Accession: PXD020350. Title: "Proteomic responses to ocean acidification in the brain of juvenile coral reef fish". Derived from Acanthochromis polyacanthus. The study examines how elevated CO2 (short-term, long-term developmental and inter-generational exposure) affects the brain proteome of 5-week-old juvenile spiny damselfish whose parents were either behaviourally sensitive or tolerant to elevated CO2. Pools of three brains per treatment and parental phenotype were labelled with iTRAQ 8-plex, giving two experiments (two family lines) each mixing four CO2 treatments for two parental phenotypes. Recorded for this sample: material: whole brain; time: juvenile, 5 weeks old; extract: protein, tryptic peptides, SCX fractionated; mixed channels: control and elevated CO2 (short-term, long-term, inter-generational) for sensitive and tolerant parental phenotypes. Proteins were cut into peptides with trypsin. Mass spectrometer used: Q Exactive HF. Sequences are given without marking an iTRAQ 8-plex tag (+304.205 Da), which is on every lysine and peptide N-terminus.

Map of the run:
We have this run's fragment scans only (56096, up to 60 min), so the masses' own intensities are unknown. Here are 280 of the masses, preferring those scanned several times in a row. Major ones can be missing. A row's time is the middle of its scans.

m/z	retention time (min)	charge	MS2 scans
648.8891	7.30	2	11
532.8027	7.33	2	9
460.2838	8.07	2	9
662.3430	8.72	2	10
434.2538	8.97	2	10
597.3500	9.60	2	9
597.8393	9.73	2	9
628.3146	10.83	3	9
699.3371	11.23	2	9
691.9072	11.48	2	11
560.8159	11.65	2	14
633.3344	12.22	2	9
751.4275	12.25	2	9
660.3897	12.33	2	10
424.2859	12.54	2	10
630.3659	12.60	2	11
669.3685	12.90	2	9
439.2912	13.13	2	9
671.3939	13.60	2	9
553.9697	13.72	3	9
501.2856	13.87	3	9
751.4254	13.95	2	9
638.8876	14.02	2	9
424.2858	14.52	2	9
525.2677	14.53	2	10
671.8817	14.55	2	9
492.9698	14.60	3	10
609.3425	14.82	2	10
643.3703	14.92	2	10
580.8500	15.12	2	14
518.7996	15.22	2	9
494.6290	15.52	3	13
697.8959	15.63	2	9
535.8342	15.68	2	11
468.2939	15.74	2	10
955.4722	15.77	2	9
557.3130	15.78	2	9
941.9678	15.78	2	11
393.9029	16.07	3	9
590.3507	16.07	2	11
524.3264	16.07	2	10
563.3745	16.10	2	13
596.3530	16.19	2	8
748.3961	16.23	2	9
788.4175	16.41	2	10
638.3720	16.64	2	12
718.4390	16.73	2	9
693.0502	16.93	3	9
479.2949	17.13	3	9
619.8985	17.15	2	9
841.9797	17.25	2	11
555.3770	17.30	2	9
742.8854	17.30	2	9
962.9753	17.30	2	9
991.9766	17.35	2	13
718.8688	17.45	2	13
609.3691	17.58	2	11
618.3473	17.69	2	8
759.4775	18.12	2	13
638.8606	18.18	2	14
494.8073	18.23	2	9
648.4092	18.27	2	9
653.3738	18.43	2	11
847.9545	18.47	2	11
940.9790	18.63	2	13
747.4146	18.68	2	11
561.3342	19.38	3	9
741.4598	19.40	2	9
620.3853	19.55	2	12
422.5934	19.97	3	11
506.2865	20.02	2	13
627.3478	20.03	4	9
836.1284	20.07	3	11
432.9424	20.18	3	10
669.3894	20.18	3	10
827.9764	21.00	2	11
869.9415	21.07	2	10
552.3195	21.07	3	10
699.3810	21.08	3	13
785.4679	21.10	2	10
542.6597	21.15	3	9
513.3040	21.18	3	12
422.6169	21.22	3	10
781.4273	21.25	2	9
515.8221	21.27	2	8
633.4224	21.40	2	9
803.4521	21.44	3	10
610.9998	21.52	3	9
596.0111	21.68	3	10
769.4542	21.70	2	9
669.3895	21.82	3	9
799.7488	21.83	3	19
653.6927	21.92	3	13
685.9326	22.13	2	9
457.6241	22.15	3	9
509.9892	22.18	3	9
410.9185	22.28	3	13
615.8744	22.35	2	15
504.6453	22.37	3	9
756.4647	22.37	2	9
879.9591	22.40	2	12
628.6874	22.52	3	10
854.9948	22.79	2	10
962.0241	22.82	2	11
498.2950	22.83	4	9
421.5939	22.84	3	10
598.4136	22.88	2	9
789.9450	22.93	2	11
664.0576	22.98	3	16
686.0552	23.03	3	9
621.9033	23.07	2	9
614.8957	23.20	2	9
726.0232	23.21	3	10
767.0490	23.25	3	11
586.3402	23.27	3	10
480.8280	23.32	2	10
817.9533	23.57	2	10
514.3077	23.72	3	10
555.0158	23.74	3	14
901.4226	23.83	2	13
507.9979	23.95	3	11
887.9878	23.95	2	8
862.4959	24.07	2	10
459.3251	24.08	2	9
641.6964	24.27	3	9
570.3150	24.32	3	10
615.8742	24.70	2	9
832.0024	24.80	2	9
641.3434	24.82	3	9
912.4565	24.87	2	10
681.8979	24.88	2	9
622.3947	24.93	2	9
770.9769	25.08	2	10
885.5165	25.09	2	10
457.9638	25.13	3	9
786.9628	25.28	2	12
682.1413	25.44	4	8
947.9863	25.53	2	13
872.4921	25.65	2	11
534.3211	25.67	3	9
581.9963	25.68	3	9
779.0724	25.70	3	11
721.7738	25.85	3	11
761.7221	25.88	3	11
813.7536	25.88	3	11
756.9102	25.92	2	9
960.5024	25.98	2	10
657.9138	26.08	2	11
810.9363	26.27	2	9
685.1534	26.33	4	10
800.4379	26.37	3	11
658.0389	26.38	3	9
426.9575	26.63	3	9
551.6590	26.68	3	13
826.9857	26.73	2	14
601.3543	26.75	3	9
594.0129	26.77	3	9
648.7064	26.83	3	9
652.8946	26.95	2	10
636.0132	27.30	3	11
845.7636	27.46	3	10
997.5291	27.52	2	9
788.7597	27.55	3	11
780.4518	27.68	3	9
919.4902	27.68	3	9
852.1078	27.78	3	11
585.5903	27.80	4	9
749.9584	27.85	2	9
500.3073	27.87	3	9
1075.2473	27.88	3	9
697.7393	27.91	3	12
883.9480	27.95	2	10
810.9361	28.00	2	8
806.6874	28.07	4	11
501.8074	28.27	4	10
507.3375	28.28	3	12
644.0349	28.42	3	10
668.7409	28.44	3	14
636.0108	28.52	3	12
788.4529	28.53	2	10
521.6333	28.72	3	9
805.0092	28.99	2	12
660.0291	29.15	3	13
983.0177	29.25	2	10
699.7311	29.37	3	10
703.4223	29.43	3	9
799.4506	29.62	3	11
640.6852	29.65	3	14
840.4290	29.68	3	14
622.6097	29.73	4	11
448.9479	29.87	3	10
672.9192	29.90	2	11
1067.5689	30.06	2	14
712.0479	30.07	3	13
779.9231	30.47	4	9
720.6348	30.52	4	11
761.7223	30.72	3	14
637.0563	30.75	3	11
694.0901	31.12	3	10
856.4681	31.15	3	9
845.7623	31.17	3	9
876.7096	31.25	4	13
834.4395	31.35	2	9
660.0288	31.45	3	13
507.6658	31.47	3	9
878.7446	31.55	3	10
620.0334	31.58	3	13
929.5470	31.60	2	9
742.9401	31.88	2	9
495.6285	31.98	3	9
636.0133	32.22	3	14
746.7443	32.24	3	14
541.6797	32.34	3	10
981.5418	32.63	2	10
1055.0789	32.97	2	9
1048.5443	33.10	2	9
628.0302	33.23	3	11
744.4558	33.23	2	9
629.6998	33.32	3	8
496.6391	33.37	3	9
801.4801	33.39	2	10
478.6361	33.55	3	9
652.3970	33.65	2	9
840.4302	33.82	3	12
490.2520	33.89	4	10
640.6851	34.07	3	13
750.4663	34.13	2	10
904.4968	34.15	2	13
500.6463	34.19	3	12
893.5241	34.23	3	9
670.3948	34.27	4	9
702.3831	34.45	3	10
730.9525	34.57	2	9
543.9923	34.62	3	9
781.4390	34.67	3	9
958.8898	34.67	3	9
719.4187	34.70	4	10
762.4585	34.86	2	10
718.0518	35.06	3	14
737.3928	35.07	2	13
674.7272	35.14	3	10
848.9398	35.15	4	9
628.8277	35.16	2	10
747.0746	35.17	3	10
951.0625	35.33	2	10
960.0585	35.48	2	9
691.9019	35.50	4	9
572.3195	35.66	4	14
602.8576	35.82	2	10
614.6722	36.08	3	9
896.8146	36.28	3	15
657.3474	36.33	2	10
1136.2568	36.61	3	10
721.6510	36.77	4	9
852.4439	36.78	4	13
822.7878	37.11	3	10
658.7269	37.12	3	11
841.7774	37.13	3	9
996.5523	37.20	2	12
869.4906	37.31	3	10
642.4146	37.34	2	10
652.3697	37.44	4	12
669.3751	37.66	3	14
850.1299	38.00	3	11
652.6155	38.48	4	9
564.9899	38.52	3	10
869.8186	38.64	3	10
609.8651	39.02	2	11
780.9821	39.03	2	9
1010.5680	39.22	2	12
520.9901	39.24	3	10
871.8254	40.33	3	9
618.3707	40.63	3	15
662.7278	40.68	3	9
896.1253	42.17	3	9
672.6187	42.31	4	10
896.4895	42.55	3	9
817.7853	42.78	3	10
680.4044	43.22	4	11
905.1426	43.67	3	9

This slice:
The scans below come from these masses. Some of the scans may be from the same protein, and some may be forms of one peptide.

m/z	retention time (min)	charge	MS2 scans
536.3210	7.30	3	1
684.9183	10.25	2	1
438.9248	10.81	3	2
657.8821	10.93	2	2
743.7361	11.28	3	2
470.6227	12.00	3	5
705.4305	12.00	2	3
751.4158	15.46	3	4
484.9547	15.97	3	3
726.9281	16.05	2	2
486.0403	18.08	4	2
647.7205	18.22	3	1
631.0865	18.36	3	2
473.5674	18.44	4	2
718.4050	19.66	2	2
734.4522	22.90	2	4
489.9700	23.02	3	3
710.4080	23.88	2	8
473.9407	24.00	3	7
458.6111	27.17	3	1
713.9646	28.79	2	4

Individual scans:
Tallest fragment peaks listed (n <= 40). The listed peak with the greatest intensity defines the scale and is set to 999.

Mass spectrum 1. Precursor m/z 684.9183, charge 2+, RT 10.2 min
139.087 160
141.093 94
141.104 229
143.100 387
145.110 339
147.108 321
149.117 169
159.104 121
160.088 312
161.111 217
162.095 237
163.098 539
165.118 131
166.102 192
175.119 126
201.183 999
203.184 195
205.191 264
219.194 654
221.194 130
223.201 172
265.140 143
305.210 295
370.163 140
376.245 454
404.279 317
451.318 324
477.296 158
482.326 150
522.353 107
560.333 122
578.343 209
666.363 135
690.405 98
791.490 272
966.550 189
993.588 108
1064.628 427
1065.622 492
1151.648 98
Candidates, best first:
  ATTPTAAK | 99%
Fragment assignments: 305.21 = intact tag; 376.25 = b1; 451.32 = y1; 477.30 = b2; 522.35 = y2; 560.33 = b3-H2O; 578.34 = b3; 791.49 = y5; 993.59 = y7

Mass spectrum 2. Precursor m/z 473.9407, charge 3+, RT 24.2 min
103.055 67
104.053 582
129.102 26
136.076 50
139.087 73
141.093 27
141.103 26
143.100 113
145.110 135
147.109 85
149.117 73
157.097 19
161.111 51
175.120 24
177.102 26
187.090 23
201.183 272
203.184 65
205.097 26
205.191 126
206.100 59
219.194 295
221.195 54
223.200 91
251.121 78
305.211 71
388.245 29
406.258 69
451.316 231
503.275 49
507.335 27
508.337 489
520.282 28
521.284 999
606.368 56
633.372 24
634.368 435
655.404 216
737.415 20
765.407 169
Candidates, best first:
  TDIMFGK | 99%
Fragment assignments: 104.05 = immonium M; 177.10 = FG-CO internal; 205.10 = FG internal; 305.21 = intact tag; 406.26 = b1; 451.32 = y1; 503.28 = b2-H2O; 508.34 = y2; 521.28 = b2; 606.37 = a3; 634.37 = b3; 655.40 = y3; 737.42 = a4; 765.41 = b4

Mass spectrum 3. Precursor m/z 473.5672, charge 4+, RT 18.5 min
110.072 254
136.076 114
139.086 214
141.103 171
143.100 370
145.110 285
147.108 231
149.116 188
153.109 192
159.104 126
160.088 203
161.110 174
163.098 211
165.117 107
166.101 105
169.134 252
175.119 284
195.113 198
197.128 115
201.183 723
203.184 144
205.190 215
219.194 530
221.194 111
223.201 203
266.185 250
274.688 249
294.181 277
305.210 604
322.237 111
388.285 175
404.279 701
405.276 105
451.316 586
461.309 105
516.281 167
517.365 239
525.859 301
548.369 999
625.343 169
Candidates, best first:
  VITKPPVPK | 99%
Fragment assignments: 274.69 = y2²⁺; 294.18 = PPV internal; 305.21 = intact tag; 404.28 = b1; 451.32 = y1; 517.37 = b2; 525.86 = b4²⁺; 548.37 = y2

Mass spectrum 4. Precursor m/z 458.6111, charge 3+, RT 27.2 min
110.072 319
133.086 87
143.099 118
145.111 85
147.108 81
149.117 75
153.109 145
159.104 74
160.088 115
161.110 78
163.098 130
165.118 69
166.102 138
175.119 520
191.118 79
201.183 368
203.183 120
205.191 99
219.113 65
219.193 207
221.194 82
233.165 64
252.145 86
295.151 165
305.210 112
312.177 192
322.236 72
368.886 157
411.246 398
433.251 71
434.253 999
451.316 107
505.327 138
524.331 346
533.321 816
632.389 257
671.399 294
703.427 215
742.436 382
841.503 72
Candidates, best first:
  EVVAFLVHR | 99%
Fragment assignments: 110.07 = immonium H; 175.12 = y1; 191.12 = AF-CO internal; 219.11 = AF internal; 295.15 = y2-NH3; 305.21 = intact tag; 312.18 = y2; 411.25 = y3; 434.25 = b1; 505.33 = a2; 524.33 = y4; 533.32 = b2; 632.39 = b3; 671.40 = y5; 703.43 = b4; 742.44 = y6; 841.50 = y7

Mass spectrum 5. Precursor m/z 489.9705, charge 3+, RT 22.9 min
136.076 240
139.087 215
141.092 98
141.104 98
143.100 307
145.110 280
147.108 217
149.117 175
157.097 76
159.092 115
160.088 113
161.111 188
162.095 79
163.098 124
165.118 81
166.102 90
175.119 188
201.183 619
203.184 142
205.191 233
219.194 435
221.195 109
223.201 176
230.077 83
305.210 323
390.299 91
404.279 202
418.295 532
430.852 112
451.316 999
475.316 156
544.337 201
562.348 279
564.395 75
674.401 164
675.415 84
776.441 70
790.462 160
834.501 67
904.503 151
Candidates, best first:
  IGSIDNIK | 99%
Fragment assignments: 305.21 = intact tag; 390.30 = a1; 418.30 = b1; 451.32 = y1; 475.32 = b2; 544.34 = b3-H2O; 562.35 = b3; 564.40 = y2; 776.44 = y4-NH3; 790.46 = b5; 904.50 = b6

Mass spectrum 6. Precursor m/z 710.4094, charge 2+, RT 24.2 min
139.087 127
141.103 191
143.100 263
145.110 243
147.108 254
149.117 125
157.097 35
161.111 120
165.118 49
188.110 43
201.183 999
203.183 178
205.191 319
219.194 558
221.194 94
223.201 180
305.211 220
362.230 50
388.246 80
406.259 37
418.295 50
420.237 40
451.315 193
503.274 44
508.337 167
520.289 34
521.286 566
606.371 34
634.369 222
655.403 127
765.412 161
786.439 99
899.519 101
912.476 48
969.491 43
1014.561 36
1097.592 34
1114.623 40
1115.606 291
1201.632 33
Same neutral mass as scan 2, in a different charge state and at about the same time. The peaks in common include scan 2's b1, b2, b3, b4, y1, y2 and y3.
Candidates, best first:
  TDIMFGK | 99%
Fragment assignments: 305.21 = intact tag; 406.26 = b1; 451.32 = y1; 503.27 = b2-H2O; 508.34 = y2; 521.29 = b2; 606.37 = a3; 634.37 = b3; 655.40 = y3; 765.41 = b4; 786.44 = y4; 899.52 = y5; 912.48 = b5; 969.49 = b6; 1014.56 = y6

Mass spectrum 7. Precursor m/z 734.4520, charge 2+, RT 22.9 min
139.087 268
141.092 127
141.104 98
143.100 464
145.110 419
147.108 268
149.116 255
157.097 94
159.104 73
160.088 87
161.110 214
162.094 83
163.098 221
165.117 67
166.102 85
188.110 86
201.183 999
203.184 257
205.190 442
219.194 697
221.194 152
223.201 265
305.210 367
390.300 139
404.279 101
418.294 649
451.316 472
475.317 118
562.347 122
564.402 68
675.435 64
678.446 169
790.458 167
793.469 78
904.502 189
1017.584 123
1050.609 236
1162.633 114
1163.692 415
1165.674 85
The same neutral mass as scan 5, in a different charge state and at about the same time. Shared peaks include scan 5's b1, b2, b3, b5, b6, y1 and y2.
Candidates, best first:
  IGSIDNIK | 99%
Fragment assignments: 305.21 = intact tag; 390.30 = a1; 418.29 = b1; 451.32 = y1; 475.32 = b2; 562.35 = b3; 564.40 = y2; 675.44 = b4; 678.45 = y3; 790.46 = b5; 793.47 = y4; 904.50 = b6; 1017.58 = b7; 1050.61 = y7

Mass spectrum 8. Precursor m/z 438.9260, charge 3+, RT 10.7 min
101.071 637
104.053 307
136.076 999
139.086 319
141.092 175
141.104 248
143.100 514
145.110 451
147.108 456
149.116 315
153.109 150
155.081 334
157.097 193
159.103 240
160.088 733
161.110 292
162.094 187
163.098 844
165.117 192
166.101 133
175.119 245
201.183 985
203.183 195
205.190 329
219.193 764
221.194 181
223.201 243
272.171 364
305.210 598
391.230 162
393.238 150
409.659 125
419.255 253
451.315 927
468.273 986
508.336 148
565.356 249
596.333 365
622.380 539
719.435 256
Candidates, best first:
  YQPGGGK | 99%
Fragment assignments: 101.07 = immonium Q; 136.08 = immonium Y; 305.21 = intact tag; 451.32 = y1; 468.27 = b1; 508.34 = y2; 565.36 = y3; 596.33 = b2; 622.38 = y4; 719.44 = y5

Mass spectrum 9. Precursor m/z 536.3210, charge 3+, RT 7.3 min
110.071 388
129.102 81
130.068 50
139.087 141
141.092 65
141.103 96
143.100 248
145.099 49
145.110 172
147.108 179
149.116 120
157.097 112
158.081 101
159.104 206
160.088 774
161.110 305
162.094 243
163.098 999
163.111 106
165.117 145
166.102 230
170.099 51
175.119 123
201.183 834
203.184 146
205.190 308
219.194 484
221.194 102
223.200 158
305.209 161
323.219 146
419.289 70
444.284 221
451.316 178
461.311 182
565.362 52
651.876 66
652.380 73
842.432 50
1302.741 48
Candidates, best first:
  RPPTAAGSNK | 90%
Fragment assignments: 451.32 = y1; 461.31 = b1; 565.36 = y2

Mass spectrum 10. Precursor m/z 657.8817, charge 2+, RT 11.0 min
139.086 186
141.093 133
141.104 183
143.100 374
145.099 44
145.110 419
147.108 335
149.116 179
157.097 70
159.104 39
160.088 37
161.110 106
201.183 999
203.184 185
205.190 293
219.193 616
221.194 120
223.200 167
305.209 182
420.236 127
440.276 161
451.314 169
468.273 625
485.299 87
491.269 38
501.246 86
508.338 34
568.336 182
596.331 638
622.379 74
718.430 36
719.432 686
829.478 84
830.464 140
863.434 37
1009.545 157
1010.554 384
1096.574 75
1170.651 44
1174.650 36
Same neutral mass as scan 8, at another charge and at about the same time. The peaks in common include that scan's b1, b2, y1, y2, y4 and y5.
Candidates, best first:
  YQPGGGK | 99%
Fragment assignments: 305.21 = intact tag; 440.28 = a1; 451.31 = y1; 468.27 = b1; 508.34 = y2; 568.34 = a2; 596.33 = b2; 622.38 = y4; 719.43 = y5; 830.46 = y6-NH3

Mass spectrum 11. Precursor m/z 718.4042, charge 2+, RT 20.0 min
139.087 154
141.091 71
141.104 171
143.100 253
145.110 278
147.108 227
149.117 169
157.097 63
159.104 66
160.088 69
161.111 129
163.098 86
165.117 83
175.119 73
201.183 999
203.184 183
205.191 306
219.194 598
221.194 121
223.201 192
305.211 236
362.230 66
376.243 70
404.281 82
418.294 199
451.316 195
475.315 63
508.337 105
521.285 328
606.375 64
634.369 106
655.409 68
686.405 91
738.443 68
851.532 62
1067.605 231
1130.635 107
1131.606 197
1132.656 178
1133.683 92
Against scan 6, the neutral mass is about 15.99 Da heavier. Shared peaks include scan 6's b2, b3, y1, y2 and y3.
Candidates, best first:
  TDIM(+15.99)FGK | 90%
Fragment assignments: 305.21 = intact tag; 451.32 = y1; 508.34 = y2; 521.29 = b2; 606.38 = a3; 634.37 = b3; 655.41 = y3; 686.41 = prec-CH4SO²⁺; 738.44 = y4-CH4SO; 851.53 = y5-CH4SO

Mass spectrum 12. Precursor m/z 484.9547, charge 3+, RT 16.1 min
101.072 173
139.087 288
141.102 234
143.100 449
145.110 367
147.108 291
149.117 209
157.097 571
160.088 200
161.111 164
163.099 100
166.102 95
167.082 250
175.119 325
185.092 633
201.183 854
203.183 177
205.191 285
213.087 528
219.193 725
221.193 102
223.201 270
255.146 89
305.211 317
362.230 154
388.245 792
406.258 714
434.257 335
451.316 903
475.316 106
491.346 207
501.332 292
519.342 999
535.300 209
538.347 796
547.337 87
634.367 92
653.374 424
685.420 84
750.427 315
Candidates, best first:
  TLPSPDSK | 99%
Fragment assignments: 305.21 = intact tag; 406.26 = b1; 451.32 = y1; 491.35 = a2; 501.33 = b2-H2O; 519.34 = b2; 538.35 = y2; 653.37 = y3; 685.42 = b4-H2O; 750.43 = y4

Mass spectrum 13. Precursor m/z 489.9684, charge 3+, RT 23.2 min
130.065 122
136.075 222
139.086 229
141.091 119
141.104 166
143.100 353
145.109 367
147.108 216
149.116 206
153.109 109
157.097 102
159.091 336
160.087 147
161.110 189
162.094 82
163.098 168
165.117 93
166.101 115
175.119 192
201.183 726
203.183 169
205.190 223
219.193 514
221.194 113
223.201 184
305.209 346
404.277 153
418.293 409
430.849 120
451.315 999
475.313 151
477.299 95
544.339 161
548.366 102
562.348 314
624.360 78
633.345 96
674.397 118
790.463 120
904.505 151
The same neutral mass as scan 7, at another charge and at about the same time. Shared peaks include that scan's b1, b2, b3, b5, b6 and y1.
Candidates, best first:
  IGSIDNIK | 99%
Fragment assignments: 305.21 = intact tag; 418.29 = b1; 451.32 = y1; 475.31 = b2; 544.34 = b3-H2O; 562.35 = b3; 790.46 = b5; 904.51 = b6

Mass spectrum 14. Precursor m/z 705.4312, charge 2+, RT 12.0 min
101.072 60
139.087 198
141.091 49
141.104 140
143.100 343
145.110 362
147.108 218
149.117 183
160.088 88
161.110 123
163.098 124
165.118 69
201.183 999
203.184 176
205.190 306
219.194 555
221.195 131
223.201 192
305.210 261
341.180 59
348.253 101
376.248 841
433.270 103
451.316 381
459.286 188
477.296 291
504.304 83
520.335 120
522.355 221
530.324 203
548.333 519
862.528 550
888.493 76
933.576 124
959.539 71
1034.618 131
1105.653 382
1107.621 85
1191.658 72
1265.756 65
Candidates, best first:
  ATAPGSVAK | 99%
Fragment assignments: 305.21 = intact tag; 341.18 = PGSV internal; 348.25 = a1; 376.25 = b1; 451.32 = y1; 459.29 = b2-H2O; 477.30 = b2; 520.34 = a3; 522.36 = y2; 530.32 = b3-H2O; 548.33 = b3; 862.53 = y6; 888.49 = b7; 933.58 = y7; 959.54 = b8; 1034.62 = y8

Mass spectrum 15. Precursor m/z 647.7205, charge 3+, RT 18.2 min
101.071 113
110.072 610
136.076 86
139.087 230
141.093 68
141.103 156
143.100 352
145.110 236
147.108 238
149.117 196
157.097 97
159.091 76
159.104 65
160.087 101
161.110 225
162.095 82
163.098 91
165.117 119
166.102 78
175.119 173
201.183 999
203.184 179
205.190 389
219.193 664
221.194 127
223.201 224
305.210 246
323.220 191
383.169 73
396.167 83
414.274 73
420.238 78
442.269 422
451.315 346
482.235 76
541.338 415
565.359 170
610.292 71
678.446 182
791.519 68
Candidates, best first:
  HVPGGGNVQILNK | 99%
Fragment assignments: 101.07 = immonium Q; 110.07 = immonium H; 305.21 = intact tag; 414.27 = a1; 442.27 = b1; 451.32 = y1; 482.24 = PGGGNV internal; 541.34 = b2; 565.36 = y2; 678.45 = y3; 791.52 = y4

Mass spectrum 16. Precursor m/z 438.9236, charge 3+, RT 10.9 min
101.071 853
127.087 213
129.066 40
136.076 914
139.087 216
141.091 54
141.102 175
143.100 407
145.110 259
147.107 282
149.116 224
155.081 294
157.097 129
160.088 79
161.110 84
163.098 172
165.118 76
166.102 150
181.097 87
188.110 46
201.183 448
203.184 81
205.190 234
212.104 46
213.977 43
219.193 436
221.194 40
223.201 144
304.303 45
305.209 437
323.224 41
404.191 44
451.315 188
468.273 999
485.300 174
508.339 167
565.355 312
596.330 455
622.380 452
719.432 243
The same neutral mass as scan 10, at another charge and at about the same time. Recurring here: that scan's b1, b2, y1, y2, y4 and y5.
Candidates, best first:
  YQPGGGK | 99%
Fragment assignments: 101.07 = immonium Q; 136.08 = immonium Y; 305.21 = intact tag; 451.32 = y1; 468.27 = b1; 508.34 = y2; 565.36 = y3; 596.33 = b2; 622.38 = y4; 719.43 = y5

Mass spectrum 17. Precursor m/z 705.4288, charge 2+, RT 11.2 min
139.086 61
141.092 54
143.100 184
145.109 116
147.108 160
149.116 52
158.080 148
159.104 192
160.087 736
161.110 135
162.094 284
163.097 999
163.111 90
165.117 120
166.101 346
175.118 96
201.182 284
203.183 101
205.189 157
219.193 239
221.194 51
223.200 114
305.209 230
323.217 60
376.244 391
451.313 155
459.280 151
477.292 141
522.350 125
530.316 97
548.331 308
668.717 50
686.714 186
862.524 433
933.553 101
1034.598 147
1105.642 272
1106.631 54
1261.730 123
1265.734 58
The same precursor as scan 14. Recurring here: that scan's b1, b2, b3, y1, y2, y6 and y8.
Candidates, best first:
  ATAPGSVAK | 99%
Fragment assignments: 305.21 = intact tag; 376.24 = b1; 451.31 = y1; 459.28 = b2-H2O; 477.29 = b2; 522.35 = y2; 530.32 = b3-H2O; 548.33 = b3; 862.52 = y6; 933.55 = y7; 1034.60 = y8

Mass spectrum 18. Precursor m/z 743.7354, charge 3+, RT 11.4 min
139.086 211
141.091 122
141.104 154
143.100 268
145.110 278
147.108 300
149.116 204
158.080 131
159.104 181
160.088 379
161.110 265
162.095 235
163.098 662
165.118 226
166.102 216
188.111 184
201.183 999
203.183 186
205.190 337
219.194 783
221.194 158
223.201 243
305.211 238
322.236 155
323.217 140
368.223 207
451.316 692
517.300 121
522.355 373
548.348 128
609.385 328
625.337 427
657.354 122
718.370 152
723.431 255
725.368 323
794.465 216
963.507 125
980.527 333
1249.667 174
Candidates, best first:
  SRPSTLSTN(+0.98)GEANSAK | 98%
Fragment assignments: 305.21 = intact tag; 451.32 = y1; 517.30 = b7²⁺; 522.36 = y2; 548.35 = b2; 609.39 = y3; 625.34 = b9²⁺; 718.37 = b11²⁺; 723.43 = y4; 794.47 = y5; 963.51 = y7-NH3; 980.53 = y7; 1249.67 = b9

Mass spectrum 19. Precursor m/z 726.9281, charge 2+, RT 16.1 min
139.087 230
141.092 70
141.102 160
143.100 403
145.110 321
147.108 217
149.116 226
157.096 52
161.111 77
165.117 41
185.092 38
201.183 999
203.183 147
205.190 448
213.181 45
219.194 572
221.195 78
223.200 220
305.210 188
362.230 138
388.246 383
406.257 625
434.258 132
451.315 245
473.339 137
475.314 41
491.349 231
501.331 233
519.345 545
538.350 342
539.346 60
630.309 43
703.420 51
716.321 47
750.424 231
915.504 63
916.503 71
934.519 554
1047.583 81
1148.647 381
Same neutral mass as scan 12, at another charge and at about the same time. Shared peaks include scan 12's b1, b2, y1, y2 and y4.
Candidates, best first:
  TLPSPDSK | 99%
Fragment assignments: 305.21 = intact tag; 406.26 = b1; 451.32 = y1; 491.35 = a2; 501.33 = b2-H2O; 519.35 = b2; 538.35 = y2; 703.42 = b4; 750.42 = y4; 915.50 = b6; 916.50 = y6-H2O; 934.52 = y6; 1047.58 = y7

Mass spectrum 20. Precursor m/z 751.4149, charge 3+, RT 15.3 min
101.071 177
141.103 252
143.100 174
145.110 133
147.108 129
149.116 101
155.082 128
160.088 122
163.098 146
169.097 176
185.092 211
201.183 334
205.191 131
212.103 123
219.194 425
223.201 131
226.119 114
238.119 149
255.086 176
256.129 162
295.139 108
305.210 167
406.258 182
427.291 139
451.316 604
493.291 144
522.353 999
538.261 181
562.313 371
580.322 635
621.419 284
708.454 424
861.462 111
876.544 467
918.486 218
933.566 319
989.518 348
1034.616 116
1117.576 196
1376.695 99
Candidates, best first:
  TSSPPSGAQTTGPASVAK | 99%
Fragment assignments: 101.07 = immonium Q; 141.10 = PA-CO internal; 155.08 = GP internal; 169.10 = PA internal; 185.09 = SP internal; 226.12 = GPA internal; 238.12 = TGP-H2O internal; 256.13 = TGP internal; 305.21 = intact tag; 406.26 = b1; 451.32 = y1; 493.29 = b2; 522.35 = y2; 538.26 = PPSGAQ internal; 562.31 = b3-H2O; 580.32 = b3; 621.42 = y3; 708.45 = y4; 861.46 = b6; 876.54 = y6; 918.49 = b7; 933.57 = y7; 989.52 = b8; 1034.62 = y8; 1117.58 = b9; 1376.70 = b12

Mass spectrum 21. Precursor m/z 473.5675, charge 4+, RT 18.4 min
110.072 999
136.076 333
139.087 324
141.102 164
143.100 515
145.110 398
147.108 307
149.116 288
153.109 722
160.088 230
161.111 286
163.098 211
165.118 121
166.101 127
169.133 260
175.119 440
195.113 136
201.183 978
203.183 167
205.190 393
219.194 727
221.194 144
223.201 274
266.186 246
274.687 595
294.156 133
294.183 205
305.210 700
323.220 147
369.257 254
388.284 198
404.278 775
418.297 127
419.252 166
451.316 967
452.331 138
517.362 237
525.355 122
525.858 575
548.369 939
Same precursor as scan 3 and at about the same time. Shared peaks include scan 3's b1, b2, b4²⁺, y1, y2 and y2²⁺.
Candidates, best first:
  VITKPPVPK | 99%
Fragment assignments: 274.69 = y2²⁺; 305.21 = intact tag; 404.28 = b1; 451.32 = y1; 517.36 = b2; 525.86 = b4²⁺; 548.37 = y2

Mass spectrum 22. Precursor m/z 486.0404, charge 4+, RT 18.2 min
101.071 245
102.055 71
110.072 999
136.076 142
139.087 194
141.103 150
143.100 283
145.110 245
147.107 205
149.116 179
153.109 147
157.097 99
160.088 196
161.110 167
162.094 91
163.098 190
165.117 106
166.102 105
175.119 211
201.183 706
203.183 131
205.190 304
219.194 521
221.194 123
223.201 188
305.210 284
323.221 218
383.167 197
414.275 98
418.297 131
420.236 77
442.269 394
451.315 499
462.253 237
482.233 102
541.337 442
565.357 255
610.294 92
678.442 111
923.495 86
The same neutral mass as scan 15, at another charge and at about the same time. Shared peaks include scan 15's b1, b2, y1, y2 and y3.
Candidates, best first:
  HVPGGGNVQILNK | 99%
Fragment assignments: 101.07 = immonium Q; 110.07 = immonium H; 305.21 = intact tag; 383.17 = PGGGN internal; 414.28 = a1; 442.27 = b1; 451.32 = y1; 462.25 = b7²⁺; 482.23 = PGGGNV internal; 541.34 = b2; 565.36 = y2; 678.44 = y3; 923.50 = b7

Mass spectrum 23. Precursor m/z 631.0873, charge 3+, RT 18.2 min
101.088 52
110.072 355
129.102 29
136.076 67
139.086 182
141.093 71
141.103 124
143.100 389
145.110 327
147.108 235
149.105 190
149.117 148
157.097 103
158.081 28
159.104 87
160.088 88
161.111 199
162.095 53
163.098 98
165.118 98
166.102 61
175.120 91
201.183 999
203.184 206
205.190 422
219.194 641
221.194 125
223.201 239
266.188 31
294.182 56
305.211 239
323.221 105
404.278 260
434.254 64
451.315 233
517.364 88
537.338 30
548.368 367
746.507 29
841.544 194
Same neutral mass as scan 3, at another charge and at about the same time. Recurring here: scan 3's b1, b2, y1 and y2.
Candidates, best first:
  VITKPPVPK | 99%
Fragment assignments: 305.21 = intact tag; 404.28 = b1; 451.32 = y1; 517.36 = b2; 548.37 = y2; 841.54 = y5

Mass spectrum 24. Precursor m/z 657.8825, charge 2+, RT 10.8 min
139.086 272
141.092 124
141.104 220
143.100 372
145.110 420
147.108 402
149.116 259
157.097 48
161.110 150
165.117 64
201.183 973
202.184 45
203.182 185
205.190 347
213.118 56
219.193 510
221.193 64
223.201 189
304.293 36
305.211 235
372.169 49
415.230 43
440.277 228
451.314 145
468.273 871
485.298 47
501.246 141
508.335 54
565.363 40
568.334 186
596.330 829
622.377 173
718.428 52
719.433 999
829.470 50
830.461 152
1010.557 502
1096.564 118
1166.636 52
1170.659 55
Same neutral mass as scan 16, in a different charge state and at about the same time. The peaks in common include scan 16's b1, b2, y1, y2, y3, y4 and y5.
Candidates, best first:
  YQPGGGK | 99%
Fragment assignments: 305.21 = intact tag; 440.28 = a1; 451.31 = y1; 468.27 = b1; 508.34 = y2; 565.36 = y3; 568.33 = a2; 596.33 = b2; 622.38 = y4; 719.43 = y5; 830.46 = y6-NH3

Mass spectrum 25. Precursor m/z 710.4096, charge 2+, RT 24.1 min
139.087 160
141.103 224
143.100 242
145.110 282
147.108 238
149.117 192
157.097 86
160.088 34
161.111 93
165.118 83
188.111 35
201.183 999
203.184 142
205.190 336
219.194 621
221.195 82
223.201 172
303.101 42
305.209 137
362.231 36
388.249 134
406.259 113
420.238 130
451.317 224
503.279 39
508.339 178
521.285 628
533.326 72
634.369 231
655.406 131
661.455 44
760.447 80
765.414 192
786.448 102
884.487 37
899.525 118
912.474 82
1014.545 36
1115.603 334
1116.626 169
Same precursor as scan 6 and at about the same time. Shared peaks include scan 6's b4, b5, y1, y2, y3, y4, y5 and y6.
Candidates, best first:
  TDIMFGK | 99%
Fragment assignments: 305.21 = intact tag; 406.26 = b1; 451.32 = y1; 503.28 = b2-H2O; 508.34 = y2; 521.29 = b2; 634.37 = b3; 655.41 = y3; 765.41 = b4; 786.45 = y4; 884.49 = a5; 899.53 = y5; 912.47 = b5; 1014.55 = y6

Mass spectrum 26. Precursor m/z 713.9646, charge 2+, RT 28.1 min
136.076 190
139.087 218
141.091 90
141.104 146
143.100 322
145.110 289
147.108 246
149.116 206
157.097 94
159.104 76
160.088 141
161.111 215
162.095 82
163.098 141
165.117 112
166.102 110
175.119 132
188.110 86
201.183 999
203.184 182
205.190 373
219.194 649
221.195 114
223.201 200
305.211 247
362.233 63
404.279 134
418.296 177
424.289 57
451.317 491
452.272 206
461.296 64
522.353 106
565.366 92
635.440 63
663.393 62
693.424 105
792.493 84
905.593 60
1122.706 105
Candidates, best first:
  FIQVIAK | 98%
Fragment assignments: 305.21 = intact tag; 424.29 = a1; 451.32 = y1; 522.35 = y2; 565.37 = b2; 635.44 = y3; 693.42 = b3; 792.49 = b4

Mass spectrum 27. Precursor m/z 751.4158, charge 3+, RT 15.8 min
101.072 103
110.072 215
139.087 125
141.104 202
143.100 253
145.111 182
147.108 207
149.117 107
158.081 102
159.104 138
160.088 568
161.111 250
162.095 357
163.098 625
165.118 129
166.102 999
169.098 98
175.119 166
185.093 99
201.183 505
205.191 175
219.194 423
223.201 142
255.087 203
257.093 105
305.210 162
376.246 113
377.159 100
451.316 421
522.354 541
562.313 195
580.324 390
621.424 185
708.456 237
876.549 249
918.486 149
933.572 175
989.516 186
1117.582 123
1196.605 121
Same precursor as scan 20 and at about the same time. Recurring here: scan 20's b8, b9, y1, y2, y3, y4, y6 and y7.
Candidates, best first:
  TSSPPSGAQTTGPASVAK | 99%
Fragment assignments: 101.07 = immonium Q; 305.21 = intact tag; 451.32 = y1; 522.35 = y2; 562.31 = b3-H2O; 580.32 = b3; 621.42 = y3; 708.46 = y4; 876.55 = y6; 918.49 = b7; 933.57 = y7; 989.52 = b8; 1117.58 = b9

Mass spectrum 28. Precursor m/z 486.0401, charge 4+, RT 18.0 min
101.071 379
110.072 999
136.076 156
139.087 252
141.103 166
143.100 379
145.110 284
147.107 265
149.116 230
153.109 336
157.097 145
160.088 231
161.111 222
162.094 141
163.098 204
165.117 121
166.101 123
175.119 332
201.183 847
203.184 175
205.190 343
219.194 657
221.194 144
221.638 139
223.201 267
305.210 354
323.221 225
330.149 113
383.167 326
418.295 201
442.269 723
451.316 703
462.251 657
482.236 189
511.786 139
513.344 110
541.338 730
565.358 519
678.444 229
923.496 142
Same precursor as scan 22 and at about the same time. Shared peaks include scan 22's b1, b2, b7, b7²⁺, y1, y2 and y3.
Candidates, best first:
  HVPGGGNVQILNK | 99%
Fragment assignments: 101.07 = immonium Q; 110.07 = immonium H; 221.64 = b1²⁺; 305.21 = intact tag; 383.17 = PGGGN internal; 442.27 = b1; 451.32 = y1; 462.25 = b7²⁺; 482.24 = PGGGNV internal; 511.79 = b8²⁺; 513.34 = a2; 541.34 = b2; 565.36 = y2; 678.44 = y3; 923.50 = b7

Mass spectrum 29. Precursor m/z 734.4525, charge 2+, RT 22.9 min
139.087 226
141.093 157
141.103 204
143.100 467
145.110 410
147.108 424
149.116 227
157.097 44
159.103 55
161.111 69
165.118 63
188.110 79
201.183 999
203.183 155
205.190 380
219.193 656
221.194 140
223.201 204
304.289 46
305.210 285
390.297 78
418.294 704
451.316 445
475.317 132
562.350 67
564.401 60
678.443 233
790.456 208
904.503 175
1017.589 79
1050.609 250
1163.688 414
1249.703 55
The same neutral mass as scan 5, at another charge and at about the same time. Recurring here: scan 5's b1, b2, b3, b5, b6, y1 and y2.
Candidates, best first:
  IGSIDNIK | 99%
Fragment assignments: 305.21 = intact tag; 390.30 = a1; 418.29 = b1; 451.32 = y1; 475.32 = b2; 562.35 = b3; 564.40 = y2; 678.44 = y3; 790.46 = b5; 904.50 = b6; 1017.59 = b7; 1050.61 = y7

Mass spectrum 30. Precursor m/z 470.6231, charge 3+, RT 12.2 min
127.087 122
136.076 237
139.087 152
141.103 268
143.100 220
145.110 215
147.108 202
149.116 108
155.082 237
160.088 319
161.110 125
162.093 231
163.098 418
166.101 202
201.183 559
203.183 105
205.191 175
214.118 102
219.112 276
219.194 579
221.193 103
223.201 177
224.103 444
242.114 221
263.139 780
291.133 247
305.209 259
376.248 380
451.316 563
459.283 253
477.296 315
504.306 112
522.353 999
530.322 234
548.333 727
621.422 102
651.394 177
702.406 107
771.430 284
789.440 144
The same neutral mass as scan 14, at another charge and at about the same time. Shared peaks include that scan's b1, b2, b3, y1 and y2.
Candidates, best first:
  ATAPGSVAK | 99%
Fragment assignments: 224.10 = PGS-H2O internal; 242.11 = PGS internal; 305.21 = intact tag; 376.25 = b1; 451.32 = y1; 459.28 = b2-H2O; 477.30 = b2; 522.35 = y2; 530.32 = b3-H2O; 548.33 = b3; 621.42 = y3; 702.41 = b5; 771.43 = b6-H2O; 789.44 = b6

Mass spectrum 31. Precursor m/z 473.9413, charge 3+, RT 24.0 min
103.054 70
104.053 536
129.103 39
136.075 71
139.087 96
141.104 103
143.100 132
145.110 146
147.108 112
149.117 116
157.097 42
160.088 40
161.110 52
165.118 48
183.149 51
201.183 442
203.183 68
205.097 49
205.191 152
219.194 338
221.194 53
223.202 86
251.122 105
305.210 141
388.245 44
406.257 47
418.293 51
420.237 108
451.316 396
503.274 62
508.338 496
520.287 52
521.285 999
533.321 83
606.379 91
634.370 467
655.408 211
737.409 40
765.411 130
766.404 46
The same precursor as scan 2 and at about the same time. Recurring here: that scan's b1, b2, b3, b4, y1, y2 and y3.
Candidates, best first:
  TDIMFGK | 99%
Fragment assignments: 104.05 = immonium M; 205.10 = FG internal; 305.21 = intact tag; 406.26 = b1; 451.32 = y1; 503.27 = b2-H2O; 508.34 = y2; 521.29 = b2; 606.38 = a3; 634.37 = b3; 655.41 = y3; 765.41 = b4

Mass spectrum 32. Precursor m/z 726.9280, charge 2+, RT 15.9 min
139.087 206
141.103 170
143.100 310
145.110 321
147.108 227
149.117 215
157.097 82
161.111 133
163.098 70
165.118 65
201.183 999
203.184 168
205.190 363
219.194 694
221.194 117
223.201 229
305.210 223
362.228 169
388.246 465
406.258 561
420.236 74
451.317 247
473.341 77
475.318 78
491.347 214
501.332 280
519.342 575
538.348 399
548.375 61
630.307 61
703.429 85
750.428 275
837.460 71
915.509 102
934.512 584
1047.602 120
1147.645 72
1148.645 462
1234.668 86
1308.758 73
Same precursor as scan 19 and at about the same time. Shared peaks include scan 19's b2, b4, b6, y1, y2, y4, y6 and y7.
Candidates, best first:
  TLPSPDSK | 99%
Fragment assignments: 305.21 = intact tag; 406.26 = b1; 451.32 = y1; 491.35 = a2; 501.33 = b2-H2O; 519.34 = b2; 538.35 = y2; 703.43 = b4; 750.43 = y4; 837.46 = y5; 915.51 = b6; 934.51 = y6; 1047.60 = y7

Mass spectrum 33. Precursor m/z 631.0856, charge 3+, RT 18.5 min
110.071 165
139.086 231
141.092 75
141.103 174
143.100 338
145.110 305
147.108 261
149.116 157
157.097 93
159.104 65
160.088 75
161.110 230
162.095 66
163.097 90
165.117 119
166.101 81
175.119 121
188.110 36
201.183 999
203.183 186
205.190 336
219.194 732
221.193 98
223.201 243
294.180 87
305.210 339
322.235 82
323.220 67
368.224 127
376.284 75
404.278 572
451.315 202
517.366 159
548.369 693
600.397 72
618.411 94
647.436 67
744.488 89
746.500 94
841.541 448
Same neutral mass as scan 3, in a different charge state and at about the same time. Shared peaks include that scan's b1, b2, y1 and y2.
Candidates, best first:
  VITKPPVPK | 99%
Fragment assignments: 294.18 = PPV internal; 305.21 = intact tag; 376.28 = a1; 404.28 = b1; 451.32 = y1; 517.37 = b2; 548.37 = y2; 600.40 = b3-H2O; 618.41 = b3; 647.44 = y3; 744.49 = y4; 841.54 = y5

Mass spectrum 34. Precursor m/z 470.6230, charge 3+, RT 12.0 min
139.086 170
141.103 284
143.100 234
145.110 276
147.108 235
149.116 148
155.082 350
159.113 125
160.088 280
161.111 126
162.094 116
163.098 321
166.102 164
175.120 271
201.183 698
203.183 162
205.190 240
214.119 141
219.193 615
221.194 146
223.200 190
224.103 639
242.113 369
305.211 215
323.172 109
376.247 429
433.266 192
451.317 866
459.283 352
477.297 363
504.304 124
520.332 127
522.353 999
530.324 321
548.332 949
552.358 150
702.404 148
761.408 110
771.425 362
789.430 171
Same precursor as scan 30 and at about the same time. Shared peaks include that scan's b1, b2, b3, b5, b6, y1 and y2.
Candidates, best first:
  ATAPGSVAK | 99%
Fragment assignments: 155.08 = PG internal; 224.10 = PGS-H2O internal; 242.11 = PGS internal; 305.21 = intact tag; 376.25 = b1; 451.32 = y1; 459.28 = b2-H2O; 477.30 = b2; 520.33 = a3; 522.35 = y2; 530.32 = b3-H2O; 548.33 = b3; 702.40 = b5; 771.43 = b6-H2O; 789.43 = b6

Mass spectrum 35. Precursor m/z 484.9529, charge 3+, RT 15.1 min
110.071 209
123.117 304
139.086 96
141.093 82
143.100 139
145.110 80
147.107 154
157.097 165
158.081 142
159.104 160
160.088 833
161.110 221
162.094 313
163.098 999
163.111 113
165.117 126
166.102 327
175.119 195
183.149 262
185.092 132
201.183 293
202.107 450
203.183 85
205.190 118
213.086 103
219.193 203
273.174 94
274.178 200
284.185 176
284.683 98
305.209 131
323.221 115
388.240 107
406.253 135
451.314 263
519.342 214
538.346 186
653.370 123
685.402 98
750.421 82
Same neutral mass as scan 32, at another charge. The peaks in common include scan 32's b1, b2, y1, y2 and y4.
Candidates, best first:
  TLPSPDSK | 90%
Fragment assignments: 305.21 = intact tag; 406.25 = b1; 451.31 = y1; 519.34 = b2; 538.35 = y2; 653.37 = y3; 750.42 = y4

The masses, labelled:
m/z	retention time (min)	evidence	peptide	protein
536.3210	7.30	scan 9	RPPTAAGSNK	Microtubule-associated protein (A0A3Q1ESE8)
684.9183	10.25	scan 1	ATTPTAAK	Microtubule-associated protein (A0A3Q1ESE8)
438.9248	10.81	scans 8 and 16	YQPGGGK	Microtubule-associated protein (A0A3Q1ESE8)
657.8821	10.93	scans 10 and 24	YQPGGGK	Microtubule-associated protein (A0A3Q1ESE8)
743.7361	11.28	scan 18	SRPSTLSTN(+0.98)GEANSAK	Microtubule-associated protein (A0A3Q1ESE8)
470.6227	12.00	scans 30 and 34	ATAPGSVAK	Microtubule-associated protein (A0A3Q1ESE8)
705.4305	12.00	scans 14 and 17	ATAPGSVAK	Microtubule-associated protein (A0A3Q1ESE8)
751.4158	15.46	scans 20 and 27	TSSPPSGAQTTGPASVAK	Microtubule-associated protein (A0A3Q1ESE8)
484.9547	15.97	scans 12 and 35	TLPSPDSK	Microtubule-associated protein (A0A3Q1ESE8)
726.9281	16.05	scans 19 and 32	TLPSPDSK	Microtubule-associated protein (A0A3Q1ESE8)
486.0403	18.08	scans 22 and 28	HVPGGGNVQILNK	Microtubule-associated protein (A0A3Q1ESE8)
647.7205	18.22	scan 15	HVPGGGNVQILNK	Microtubule-associated protein (A0A3Q1ESE8)
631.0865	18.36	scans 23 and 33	VITKPPVPK	Microtubule-associated protein (A0A3Q1ESE8)
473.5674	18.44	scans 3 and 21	VITKPPVPK	Microtubule-associated protein (A0A3Q1ESE8)
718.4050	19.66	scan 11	TDIM(+15.99)FGK	Microtubule-associated protein (A0A3Q1ESE8)
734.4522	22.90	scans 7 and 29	IGSIDNIK	Microtubule-associated protein (A0A3Q1ESE8)
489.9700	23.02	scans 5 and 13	IGSIDNIK	Microtubule-associated protein (A0A3Q1ESE8)
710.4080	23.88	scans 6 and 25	TDIMFGK	Microtubule-associated protein (A0A3Q1ESE8)
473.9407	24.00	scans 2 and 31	TDIMFGK	Microtubule-associated protein (A0A3Q1ESE8)
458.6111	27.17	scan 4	EVVAFLVHR	asparaginase (A0A3Q1GNB4)
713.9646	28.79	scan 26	FIQVIAK	asparaginase (A0A3Q1GNB4)

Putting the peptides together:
- Scans 1, 2, 3, 5, 6, 7, 8, 9, 10, 11, 12, 13, 14, 15, 16, 17, 18, 19, 20, 21, 22, 23, 24, 25, 27, 28, 29, 30, 31, 32, 33, 34 and 35: 11 peptides of Microtubule-associated protein (A0A3Q1ESE8). These scans cover residues 632-638, 733-740, 755-770, 788-805, 895-903, 937-951, 996-1008 and 1074-1100 of its 1131 residues.
- Scans 4 and 26: 2 peptides of asparaginase (A0A3Q1GNB4). These scans cover residues 439-445 and 610-618 of its 652 residues.